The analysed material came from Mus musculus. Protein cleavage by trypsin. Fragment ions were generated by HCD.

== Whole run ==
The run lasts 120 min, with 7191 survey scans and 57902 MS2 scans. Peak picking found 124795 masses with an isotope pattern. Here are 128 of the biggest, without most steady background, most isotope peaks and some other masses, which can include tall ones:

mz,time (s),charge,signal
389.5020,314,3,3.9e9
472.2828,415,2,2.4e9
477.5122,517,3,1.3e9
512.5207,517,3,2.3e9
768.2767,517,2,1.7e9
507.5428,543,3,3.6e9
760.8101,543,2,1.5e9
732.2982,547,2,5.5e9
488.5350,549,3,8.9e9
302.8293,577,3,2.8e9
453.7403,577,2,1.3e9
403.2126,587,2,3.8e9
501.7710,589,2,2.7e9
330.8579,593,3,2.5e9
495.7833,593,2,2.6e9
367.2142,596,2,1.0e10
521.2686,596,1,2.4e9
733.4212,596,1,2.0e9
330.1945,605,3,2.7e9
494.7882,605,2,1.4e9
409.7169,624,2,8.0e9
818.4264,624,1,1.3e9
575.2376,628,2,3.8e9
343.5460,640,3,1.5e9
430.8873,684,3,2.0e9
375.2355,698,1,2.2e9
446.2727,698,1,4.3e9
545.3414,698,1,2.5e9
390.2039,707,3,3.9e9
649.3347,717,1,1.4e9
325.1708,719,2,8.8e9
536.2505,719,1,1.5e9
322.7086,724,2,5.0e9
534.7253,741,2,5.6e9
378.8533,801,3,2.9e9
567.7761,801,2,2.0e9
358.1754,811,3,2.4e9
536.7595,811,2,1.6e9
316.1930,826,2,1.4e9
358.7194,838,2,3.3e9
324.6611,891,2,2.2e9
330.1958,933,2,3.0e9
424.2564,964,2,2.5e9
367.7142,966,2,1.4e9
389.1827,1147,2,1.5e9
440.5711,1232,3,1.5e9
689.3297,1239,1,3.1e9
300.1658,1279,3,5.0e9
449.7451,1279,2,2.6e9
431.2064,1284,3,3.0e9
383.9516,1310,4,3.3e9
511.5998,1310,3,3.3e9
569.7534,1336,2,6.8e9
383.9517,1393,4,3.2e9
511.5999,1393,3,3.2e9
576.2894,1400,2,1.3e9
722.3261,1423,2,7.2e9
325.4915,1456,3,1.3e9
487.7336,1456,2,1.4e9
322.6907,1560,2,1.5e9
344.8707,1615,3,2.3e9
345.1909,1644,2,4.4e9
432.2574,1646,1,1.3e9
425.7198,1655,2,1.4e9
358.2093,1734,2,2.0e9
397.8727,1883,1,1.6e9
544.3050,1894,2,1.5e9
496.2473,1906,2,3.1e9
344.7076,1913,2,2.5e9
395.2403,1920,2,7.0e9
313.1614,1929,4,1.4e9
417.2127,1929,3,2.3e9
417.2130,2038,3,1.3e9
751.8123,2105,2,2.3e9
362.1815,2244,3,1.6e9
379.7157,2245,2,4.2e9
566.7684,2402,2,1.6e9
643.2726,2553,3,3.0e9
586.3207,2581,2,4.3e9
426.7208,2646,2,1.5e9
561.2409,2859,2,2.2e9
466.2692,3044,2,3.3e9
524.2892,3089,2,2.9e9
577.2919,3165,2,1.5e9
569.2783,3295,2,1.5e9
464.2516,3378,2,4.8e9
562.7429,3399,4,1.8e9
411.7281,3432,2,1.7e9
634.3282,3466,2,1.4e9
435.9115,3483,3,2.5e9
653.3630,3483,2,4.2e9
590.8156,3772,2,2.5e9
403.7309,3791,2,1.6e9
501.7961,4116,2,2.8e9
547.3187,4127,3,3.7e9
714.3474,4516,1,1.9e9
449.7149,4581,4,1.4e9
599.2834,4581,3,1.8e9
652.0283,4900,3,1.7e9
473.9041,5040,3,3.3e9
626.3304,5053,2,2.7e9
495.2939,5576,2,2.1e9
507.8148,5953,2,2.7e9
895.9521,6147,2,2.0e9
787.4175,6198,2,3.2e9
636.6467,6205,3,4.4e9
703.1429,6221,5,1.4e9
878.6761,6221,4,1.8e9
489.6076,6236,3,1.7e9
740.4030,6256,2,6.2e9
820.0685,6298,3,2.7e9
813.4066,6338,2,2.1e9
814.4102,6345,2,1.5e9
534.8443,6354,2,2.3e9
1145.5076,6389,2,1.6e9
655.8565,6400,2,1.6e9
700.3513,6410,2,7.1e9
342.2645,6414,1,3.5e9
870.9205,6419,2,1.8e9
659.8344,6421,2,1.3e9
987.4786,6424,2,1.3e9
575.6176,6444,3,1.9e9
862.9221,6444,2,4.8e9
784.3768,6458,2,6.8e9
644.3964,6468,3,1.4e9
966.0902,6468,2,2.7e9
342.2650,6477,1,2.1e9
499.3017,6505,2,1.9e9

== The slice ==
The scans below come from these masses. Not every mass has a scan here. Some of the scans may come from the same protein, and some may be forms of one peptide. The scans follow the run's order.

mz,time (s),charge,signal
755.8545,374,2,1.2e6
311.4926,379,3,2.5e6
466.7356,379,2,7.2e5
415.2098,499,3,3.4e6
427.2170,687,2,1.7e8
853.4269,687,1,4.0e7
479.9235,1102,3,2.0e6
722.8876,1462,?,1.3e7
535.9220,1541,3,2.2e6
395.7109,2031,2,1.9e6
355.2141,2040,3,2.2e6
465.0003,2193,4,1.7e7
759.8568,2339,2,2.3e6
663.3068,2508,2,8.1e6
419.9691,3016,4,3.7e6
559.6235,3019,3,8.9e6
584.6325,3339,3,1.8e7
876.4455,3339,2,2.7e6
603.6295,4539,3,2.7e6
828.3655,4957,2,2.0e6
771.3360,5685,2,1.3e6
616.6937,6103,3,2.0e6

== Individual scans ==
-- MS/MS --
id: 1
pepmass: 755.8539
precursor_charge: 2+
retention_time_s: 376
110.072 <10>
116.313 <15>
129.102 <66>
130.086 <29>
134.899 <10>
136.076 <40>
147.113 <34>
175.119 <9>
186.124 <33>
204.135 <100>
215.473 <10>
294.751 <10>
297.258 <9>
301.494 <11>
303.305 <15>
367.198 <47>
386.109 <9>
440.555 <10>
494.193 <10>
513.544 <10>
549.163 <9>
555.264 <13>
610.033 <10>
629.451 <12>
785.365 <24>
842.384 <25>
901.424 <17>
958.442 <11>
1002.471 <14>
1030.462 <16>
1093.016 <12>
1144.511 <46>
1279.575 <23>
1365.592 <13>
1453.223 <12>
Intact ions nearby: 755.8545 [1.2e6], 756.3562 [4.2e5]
Interpreted peaks: 147.113 y1; 204.135 y2; 367.198 y3; 785.365 b9; 842.384 b10; 1030.462 b12; 1144.511 b13; 129.102 y1-H2O; 130.086 y1-NH3; 186.124 y2-H2O; 1002.471 a12; 136.076 imm Y
Match: GNR[+14.0157]GSGGGQGSTNYGK [35%]
From: Heterogeneous nuclear ribonucleoprotein A/B (Hnrnpab, Q99020), if the peptide is right

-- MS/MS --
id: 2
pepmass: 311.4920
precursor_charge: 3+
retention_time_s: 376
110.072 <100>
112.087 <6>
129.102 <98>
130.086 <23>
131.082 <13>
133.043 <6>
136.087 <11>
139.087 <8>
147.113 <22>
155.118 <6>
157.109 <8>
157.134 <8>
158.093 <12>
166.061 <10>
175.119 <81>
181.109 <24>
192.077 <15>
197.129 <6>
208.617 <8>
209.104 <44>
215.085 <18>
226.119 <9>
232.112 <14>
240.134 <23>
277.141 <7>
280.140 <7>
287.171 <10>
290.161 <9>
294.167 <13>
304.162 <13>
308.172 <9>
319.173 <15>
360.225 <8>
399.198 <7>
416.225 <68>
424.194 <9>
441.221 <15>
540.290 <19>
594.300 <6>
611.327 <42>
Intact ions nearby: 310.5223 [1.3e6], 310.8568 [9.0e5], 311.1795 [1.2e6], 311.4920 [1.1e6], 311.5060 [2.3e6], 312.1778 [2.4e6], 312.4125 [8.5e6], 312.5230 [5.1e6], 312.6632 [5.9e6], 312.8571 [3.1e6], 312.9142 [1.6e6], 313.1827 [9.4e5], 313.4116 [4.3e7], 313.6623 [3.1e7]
Interpreted peaks: 175.119 y1; 319.173 y3; 416.225 y4; 208.617 y4++; 157.109 y1-H2O; 158.093 y1-NH3; 399.198 y4-NH3; 133.043 a1; 232.112 a2; 112.087 imm R-NH3
Match: C[+57.0215]VEKPGSR [90%]
From: Mitochondrial import inner membrane translocase subunit Tim8 B (Timm8b, P62077)

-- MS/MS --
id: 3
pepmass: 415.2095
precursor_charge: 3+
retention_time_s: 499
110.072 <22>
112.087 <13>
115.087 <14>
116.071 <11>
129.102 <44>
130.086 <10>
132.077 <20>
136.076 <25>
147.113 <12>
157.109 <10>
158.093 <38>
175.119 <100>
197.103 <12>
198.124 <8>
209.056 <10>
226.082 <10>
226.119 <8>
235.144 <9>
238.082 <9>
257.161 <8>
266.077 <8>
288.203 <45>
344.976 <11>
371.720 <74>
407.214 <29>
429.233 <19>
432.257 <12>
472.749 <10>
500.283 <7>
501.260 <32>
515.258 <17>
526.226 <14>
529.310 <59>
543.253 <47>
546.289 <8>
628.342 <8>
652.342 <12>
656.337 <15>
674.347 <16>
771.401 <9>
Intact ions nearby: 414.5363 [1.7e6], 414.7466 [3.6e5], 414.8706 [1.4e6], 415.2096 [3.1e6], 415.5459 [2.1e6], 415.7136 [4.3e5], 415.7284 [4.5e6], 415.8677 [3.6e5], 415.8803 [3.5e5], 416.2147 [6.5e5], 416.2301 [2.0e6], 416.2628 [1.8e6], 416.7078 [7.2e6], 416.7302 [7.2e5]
Interpreted peaks: 175.119 y1; 432.257 y4; 529.310 y5; 371.720 y7++; 429.233 y8++; 472.749 y9++; 501.260 y10++; 157.109 y1-H2O; 158.093 y1-NH3; 257.161 y2-NH3; 226.082 b2-NH3; 112.087 imm R-NH3
Match: NQGSDGRPSAVR [99%]
From: Mannoside acetylglucosaminyltransferase 3 (Mgat3, Q5RKT9)

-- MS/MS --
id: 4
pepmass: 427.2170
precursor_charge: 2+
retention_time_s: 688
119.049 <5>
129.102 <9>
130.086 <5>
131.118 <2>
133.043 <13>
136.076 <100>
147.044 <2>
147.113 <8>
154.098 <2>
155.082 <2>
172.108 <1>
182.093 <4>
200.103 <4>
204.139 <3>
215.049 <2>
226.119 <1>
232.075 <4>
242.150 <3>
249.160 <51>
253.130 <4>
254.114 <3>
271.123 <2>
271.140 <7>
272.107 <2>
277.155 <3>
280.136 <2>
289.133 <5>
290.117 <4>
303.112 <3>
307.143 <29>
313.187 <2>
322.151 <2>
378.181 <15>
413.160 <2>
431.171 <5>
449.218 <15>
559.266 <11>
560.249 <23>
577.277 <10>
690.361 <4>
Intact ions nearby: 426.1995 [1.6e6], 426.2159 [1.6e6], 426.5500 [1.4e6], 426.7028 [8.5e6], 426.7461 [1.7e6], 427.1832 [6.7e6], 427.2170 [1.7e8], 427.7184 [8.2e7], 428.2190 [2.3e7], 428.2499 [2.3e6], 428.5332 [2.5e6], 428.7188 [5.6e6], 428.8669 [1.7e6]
Interpreted peaks: 147.113 y1; 307.143 y2; 378.181 y3; 449.218 y4; 577.277 y5; 690.361 y6; 277.155 b2; 129.102 y1-H2O; 130.086 y1-NH3; 289.133 y2-H2O; 290.117 y2-NH3; 560.249 y5-NH3; 249.160 a2; 172.108 int QA-CO; 200.103 int QA; 232.075 int AC[+57.0215]; 242.150 int IQ; 271.140 int QAA; 303.112 int AAC[+57.0215]; 313.187 int IQA; 431.171 int QAAC[+57.0215]; 133.043 imm C(cam); 136.076 imm Y
Match: YIQAAC[+57.0215]K [99%]
From: Clathrin heavy chain 1 (Cltc, Q68FD5)

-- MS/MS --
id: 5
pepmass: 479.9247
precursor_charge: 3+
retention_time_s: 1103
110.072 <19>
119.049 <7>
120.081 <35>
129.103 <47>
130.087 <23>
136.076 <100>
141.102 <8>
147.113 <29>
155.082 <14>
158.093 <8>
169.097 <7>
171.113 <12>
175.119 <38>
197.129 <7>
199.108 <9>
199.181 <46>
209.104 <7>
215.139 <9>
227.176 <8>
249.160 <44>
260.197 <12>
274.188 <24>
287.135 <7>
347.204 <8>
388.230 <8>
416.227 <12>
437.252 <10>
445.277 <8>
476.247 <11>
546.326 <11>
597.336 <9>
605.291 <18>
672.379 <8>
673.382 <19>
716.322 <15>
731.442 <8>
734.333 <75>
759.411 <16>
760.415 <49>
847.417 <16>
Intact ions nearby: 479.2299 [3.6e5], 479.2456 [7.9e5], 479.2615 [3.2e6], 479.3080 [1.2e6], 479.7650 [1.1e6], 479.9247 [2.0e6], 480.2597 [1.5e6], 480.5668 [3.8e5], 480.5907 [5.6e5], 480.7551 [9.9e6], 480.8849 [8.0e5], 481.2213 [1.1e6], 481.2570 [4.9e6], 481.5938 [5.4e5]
Interpreted peaks: 147.113 y1; 260.197 y2; 445.277 y4; 546.326 y5; 731.442 y6; 476.247 b4; 129.103 y1-H2O; 130.087 y1-NH3; 249.160 a2; 287.135 int TGQ; 136.076 imm Y
Match: YIQAAC[+57.0215]K[+57.0215]TGQIK [85%]
From: Clathrin heavy chain 1 (Cltc, Q68FD5)

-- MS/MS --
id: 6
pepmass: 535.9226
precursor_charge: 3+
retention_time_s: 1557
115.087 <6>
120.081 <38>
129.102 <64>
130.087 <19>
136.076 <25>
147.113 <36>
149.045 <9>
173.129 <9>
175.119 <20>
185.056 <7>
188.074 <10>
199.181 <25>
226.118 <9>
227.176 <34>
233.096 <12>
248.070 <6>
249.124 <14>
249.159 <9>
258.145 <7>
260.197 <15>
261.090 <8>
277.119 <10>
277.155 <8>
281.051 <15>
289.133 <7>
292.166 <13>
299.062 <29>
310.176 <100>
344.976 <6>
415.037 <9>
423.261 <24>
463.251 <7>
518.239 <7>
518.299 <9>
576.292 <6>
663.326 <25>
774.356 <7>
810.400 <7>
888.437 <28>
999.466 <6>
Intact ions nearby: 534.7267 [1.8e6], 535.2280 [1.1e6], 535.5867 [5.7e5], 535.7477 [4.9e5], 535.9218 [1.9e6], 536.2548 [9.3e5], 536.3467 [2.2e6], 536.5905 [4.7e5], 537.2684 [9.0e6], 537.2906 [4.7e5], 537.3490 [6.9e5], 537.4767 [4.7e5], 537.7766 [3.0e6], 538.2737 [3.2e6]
Interpreted peaks: 175.119 y1; 576.292 y4; 663.326 y5; 888.437 y7; 774.356 y6-NH3
Match: DNSC[+57.0215]KIPQSC[+57.0215]IQR [90%]
From: Neutral amino acid transporter B(0) (Slc1a5, P51912)

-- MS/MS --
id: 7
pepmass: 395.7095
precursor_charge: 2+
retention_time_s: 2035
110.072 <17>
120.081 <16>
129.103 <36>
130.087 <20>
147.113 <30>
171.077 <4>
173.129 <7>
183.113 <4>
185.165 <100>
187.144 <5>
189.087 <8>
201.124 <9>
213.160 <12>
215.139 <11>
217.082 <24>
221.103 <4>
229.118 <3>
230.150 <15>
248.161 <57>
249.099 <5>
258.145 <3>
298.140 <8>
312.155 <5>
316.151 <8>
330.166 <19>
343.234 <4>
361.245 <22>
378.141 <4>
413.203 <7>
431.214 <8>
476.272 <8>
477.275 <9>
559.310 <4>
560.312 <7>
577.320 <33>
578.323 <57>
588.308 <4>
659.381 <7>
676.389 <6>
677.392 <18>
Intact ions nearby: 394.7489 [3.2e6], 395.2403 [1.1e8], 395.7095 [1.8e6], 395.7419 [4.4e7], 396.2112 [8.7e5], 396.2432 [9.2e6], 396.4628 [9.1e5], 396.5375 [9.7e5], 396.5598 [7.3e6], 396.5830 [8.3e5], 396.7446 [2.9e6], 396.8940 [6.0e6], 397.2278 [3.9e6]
Interpreted peaks: none made
Match: unidentified

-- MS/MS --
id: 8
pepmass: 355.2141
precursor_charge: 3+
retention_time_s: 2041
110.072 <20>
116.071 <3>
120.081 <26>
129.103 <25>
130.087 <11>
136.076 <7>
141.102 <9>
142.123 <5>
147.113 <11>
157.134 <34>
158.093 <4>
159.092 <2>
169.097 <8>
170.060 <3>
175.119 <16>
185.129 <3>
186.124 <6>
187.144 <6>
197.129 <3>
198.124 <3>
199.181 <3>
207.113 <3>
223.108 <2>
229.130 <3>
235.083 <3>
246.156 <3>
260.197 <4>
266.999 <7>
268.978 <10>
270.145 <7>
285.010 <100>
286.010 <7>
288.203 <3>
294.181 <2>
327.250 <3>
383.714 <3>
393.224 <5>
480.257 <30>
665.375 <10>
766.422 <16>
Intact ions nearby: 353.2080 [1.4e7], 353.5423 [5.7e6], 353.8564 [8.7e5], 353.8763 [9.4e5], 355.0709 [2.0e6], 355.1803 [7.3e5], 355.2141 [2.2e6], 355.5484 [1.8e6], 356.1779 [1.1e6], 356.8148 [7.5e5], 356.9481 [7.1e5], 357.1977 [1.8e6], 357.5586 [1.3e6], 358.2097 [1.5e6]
Interpreted peaks: 175.119 y1; 246.156 y2; 393.224 y3; 480.257 y4; 665.375 y5; 766.422 y6; 383.714 y6++; 185.129 b2; 158.093 y1-NH3; 229.130 y2-NH3; 157.134 a2; 120.081 imm F
Match: AIITK[+57.0215]SFAR [90%]
From: Aconitate hydratase, mitochondrial (Aco2, Q99KI0)

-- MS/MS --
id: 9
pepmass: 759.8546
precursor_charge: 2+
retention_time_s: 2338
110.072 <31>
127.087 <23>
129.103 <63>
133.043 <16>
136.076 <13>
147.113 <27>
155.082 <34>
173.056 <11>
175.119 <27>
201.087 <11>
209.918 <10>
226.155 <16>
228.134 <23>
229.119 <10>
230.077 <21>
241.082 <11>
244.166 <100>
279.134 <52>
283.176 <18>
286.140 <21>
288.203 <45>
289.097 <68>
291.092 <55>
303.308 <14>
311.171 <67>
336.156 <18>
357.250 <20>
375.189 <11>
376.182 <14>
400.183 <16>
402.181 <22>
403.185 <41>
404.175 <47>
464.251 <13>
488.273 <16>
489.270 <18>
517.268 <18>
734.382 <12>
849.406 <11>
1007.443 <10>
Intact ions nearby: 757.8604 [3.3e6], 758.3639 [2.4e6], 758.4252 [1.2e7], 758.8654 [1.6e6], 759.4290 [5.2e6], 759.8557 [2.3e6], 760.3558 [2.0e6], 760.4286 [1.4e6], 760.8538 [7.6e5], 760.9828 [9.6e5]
Interpreted peaks: 279.134 y2; 336.156 y3; 464.251 y4; 173.056 b2; 286.140 b3; 400.183 b4; 110.072 imm H; 133.043 imm C(cam); 136.076 imm Y
Match: GDLNIHSASC[+57.0215]KGPY [90%]
From: Chitinase-like protein 3 (Chil3, O35744)

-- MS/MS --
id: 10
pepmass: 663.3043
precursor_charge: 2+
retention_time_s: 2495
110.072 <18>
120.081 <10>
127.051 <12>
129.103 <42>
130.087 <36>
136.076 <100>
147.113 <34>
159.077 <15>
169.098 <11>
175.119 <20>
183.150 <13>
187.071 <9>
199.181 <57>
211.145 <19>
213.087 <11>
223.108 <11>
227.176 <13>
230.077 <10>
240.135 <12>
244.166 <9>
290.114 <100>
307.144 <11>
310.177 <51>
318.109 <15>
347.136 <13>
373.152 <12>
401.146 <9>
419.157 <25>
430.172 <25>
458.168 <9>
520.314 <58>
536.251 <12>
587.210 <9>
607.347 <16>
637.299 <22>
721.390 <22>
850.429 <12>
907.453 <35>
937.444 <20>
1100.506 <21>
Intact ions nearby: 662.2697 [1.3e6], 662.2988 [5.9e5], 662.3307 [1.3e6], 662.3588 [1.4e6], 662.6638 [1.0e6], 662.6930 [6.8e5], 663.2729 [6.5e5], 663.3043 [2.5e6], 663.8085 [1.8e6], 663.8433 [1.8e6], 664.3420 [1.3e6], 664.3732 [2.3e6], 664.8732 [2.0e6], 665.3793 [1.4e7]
Interpreted peaks: 147.113 y1; 310.177 y2; 520.314 y4; 607.347 y5; 721.390 y6; 850.429 y7; 907.453 y8; 318.109 b3; 419.157 b4; 129.103 y1-H2O; 130.087 y1-NH3; 401.146 b4-H2O; 458.168 b5-H2O; 587.210 b6-H2O; 127.051 a2; 290.114 a3; 159.077 int TG; 183.150 int PL-CO; 187.071 int GE; 211.145 int PL; 136.076 imm Y
Match: D[-18.0106]GYTGENSPLYK [70%]; DGYT[-18.0106]GENSPLYK [15%]
From: Chitinase-like protein 3 (Chil3, O35744)

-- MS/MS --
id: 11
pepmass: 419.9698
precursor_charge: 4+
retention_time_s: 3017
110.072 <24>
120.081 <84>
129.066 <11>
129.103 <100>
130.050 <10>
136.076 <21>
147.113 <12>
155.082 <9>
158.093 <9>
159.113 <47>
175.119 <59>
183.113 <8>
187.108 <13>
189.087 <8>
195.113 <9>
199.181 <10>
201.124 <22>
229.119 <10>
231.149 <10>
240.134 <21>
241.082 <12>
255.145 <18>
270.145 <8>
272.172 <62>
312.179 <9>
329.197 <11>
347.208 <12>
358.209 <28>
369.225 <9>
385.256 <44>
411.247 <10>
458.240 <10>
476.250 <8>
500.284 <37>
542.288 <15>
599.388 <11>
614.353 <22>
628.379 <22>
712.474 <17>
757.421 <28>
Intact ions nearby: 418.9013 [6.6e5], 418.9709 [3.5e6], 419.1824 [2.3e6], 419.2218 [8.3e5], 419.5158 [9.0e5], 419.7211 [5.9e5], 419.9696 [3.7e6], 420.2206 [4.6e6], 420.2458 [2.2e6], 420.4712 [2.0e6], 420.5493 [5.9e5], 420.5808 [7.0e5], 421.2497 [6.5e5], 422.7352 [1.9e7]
Interpreted peaks: 175.119 y1; 272.172 y2; 385.256 y3; 500.284 y4; 628.379 y5; 757.421 y6; 347.208 b3; 476.250 b4; 158.093 y1-NH3; 255.145 y2-NH3; 183.113 b2-NH3; 329.197 b3-H2O; 458.240 b4-H2O; 159.113 int SV-CO; 187.108 int SV; 201.124 int VE-CO; 229.119 int VE; 120.081 imm F
Match: KAFEEESVEKDIPR [99%]
From: Chitinase-like protein 3 (Chil3, O35744)

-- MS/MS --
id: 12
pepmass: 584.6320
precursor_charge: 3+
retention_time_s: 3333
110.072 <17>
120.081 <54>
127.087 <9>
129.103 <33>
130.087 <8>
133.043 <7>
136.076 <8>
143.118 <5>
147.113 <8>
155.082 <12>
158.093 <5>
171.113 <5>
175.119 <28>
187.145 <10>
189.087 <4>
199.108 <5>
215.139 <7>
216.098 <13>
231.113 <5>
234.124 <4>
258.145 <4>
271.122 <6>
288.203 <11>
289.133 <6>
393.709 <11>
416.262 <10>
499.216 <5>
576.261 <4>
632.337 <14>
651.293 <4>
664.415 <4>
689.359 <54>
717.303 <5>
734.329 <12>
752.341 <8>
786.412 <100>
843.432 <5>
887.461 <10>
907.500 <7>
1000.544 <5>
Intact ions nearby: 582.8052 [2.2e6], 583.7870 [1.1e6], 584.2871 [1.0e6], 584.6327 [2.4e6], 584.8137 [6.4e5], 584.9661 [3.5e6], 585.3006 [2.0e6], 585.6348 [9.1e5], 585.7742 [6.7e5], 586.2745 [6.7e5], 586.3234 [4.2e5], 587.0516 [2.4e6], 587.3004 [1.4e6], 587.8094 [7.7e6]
Interpreted peaks: 175.119 y1; 288.203 y2; 416.262 y3; 632.337 y5; 689.359 y6; 786.412 y7; 393.709 y7++; 887.461 y8; 1000.544 y9; 289.133 b2; 651.293 b5; 752.341 b6; 158.093 y1-NH3; 271.122 b2-H2O; 734.329 b6-H2O; 133.043 a1; 127.087 int PG-CO; 155.082 int PG; 171.113 int TP-CO; 187.145 int TI-CO; 199.108 int TP; 215.139 int TI; 216.098 int SQ; 499.216 int PGSEQ; 120.081 imm F
Match: C[+57.0215]KSQFTITPGSEQIR [99%]
From: Aconitate hydratase, mitochondrial (Aco2, Q99KI0)

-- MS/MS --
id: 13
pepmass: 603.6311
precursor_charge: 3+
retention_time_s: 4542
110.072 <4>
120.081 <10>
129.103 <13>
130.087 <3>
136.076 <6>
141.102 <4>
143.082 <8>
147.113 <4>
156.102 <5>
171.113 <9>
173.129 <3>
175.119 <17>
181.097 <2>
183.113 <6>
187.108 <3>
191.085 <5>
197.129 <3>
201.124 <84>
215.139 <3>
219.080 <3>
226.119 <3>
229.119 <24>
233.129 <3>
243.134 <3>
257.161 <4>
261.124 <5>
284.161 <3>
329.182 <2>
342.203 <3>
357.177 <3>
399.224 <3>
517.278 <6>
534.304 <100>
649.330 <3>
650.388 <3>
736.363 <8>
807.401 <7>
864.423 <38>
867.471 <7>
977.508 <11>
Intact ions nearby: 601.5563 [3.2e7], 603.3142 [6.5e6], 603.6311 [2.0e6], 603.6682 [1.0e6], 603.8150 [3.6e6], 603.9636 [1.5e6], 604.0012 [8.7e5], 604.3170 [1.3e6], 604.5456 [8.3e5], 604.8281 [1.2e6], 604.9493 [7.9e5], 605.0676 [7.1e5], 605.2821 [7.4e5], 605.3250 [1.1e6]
Interpreted peaks: none made
Match: no confident match
Several fragments fit a peptide of similar m/z: DILGASDPYVR [z=2] - 175.119 y1; 229.119 b2; 342.203 b3; 399.224 b4; 534.304 y4; 649.330 y5; 736.363 y6; 807.401 y7; 864.423 y8; 977.508 y9

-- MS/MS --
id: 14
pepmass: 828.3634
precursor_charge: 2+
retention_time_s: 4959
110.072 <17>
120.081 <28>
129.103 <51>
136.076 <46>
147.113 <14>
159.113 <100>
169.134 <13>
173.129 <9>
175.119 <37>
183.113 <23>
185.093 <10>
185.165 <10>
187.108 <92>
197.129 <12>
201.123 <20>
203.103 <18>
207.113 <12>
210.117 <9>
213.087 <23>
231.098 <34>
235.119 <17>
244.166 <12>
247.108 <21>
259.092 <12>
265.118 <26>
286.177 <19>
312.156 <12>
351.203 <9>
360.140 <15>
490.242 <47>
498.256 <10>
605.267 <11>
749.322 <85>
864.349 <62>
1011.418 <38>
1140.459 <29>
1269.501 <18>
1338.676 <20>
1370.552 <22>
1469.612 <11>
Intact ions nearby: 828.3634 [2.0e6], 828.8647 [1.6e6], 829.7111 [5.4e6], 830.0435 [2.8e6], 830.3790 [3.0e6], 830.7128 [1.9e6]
Interpreted peaks: 175.119 y1; 490.242 y3; 605.267 y4; 749.322 y6; 864.349 y7; 1011.418 y8; 1140.459 y9; 1269.501 y10; 1370.552 y11; 1469.612 y12; 187.108 b2; 286.177 b3; 498.256 b5-H2O; 159.113 a2; 173.129 int VT-CO; 183.113 int VT-H2O; 201.123 int VT; 203.103 int TE-CO; 213.087 int TE-H2O; 231.098 int TE; 259.092 int EE; 360.140 int TEE; 120.081 imm F
Match: SVVTEEFN[+0.9840]GSDWER [99%]
From: Centromere protein V (Cenpv, Q9CXS4)

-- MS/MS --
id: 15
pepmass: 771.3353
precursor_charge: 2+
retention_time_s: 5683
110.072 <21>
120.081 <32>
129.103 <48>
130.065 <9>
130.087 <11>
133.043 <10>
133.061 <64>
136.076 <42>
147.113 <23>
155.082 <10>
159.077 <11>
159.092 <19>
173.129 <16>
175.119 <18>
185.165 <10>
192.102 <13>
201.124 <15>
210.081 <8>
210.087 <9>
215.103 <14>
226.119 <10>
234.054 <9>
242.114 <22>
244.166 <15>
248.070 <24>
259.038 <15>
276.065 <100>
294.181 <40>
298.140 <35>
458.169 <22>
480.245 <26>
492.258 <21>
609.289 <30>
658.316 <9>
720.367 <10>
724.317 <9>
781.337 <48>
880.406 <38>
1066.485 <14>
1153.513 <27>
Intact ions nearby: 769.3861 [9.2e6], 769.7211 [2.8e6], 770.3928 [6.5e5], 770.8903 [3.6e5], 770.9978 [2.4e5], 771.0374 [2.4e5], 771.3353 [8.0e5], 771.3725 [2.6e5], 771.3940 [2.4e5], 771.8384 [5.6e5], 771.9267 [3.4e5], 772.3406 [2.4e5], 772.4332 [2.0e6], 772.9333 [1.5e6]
Interpreted peaks: 147.113 y1; 294.181 y2; 480.245 y4; 609.289 y5; 724.317 y6; 781.337 y7; 880.406 y8; 1066.485 y9; 1153.513 y10; 276.065 b2; 129.103 y1-H2O; 130.087 y1-NH3; 458.169 b4-H2O; 248.070 a2; 173.129 int IS-CO; 201.124 int IS; 120.081 imm F; 133.043 imm C(cam); 159.092 imm W
Match: DC[+57.0215]ISWVGDEGEFK [99%]
From: GA-binding protein alpha chain (Gabpa, Q00422)

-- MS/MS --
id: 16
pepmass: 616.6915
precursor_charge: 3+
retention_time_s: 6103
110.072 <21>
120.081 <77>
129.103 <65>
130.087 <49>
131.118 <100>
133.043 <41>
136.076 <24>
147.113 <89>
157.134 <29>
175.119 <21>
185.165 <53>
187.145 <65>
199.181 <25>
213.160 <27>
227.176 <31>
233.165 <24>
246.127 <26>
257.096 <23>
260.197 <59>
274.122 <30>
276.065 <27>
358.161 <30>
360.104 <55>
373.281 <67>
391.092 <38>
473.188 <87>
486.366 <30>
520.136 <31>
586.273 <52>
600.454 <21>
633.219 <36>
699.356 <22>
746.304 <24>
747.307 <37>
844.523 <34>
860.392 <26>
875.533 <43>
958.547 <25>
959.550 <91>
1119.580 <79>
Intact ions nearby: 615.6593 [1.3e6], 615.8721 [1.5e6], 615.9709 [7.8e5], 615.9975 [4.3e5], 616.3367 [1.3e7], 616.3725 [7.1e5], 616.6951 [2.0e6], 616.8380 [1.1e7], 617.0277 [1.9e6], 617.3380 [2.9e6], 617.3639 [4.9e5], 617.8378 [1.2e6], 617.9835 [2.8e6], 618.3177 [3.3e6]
Interpreted peaks: 175.119 y1; 875.533 y8; 213.160 b2; 185.165 a2; 120.081 imm F
Match: LVFLGEQSVGKTSLITR [60%]; LQKLPFYDLLDELIK [15%]
From: Ras-related protein Rab-6A (Rab6a, P35279) (or a close relative), if the peptide is right

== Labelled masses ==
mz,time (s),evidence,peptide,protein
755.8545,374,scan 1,GNR[+14.0157]GSGGGQGSTNYGK (only a guess),"Hnrnpab, if the peptide is right"
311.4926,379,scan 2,C[+57.0215]VEKPGSR,Timm8b
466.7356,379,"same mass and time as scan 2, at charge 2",C[+57.0215]VEKPGSR,Timm8b
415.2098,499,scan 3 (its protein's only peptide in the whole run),NQGSDGRPSAVR,Mgat3 (rests on one peptide)
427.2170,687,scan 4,YIQAAC[+57.0215]K,Cltc
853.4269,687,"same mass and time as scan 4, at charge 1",YIQAAC[+57.0215]K,Cltc
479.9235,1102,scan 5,YIQAAC[+57.0215]K[+57.0215]TGQIK,Cltc
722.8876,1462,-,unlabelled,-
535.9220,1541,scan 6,DNSC[+57.0215]KIPQSC[+57.0215]IQR,Slc1a5
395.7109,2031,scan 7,unlabelled,-
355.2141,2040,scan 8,AIITK[+57.0215]SFAR,Aco2
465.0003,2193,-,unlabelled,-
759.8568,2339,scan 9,GDLNIHSASC[+57.0215]KGPY,Chil3
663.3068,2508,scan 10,D[-18.0106]GYTGENSPLYK (site uncertain),Chil3
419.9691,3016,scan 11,KAFEEESVEKDIPR,Chil3
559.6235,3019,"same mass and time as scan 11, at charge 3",KAFEEESVEKDIPR,Chil3
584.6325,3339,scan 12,C[+57.0215]KSQFTITPGSEQIR,Aco2
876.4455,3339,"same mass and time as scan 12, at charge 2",C[+57.0215]KSQFTITPGSEQIR,Aco2
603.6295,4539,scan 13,unlabelled,-
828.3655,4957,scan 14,SVVTEEFN[+0.9840]GSDWER,Cenpv
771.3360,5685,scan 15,DC[+57.0215]ISWVGDEGEFK,Gabpa
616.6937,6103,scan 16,LVFLGEQSVGKTSLITR (uncertain),"Rab6a (or a close relative), if the peptide is right"

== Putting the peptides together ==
- Scans 4 and 5: 2 peptides of Clathrin heavy chain 1 (Cltc, Q68FD5). These scans cover residues 731-742 of its 1675 residues.
- Scans 8 and 12: 2 peptides of Aconitate hydratase, mitochondrial (Aco2, Q99KI0). These scans cover residues 410-424 and 685-693 of its 780 residues.
- Scans 9, 10 and 11: 3 peptides of Chitinase-like protein 3 (Chil3, O35744). These scans cover residues 164-177, 219-230 and 385-398 of its 398 residues.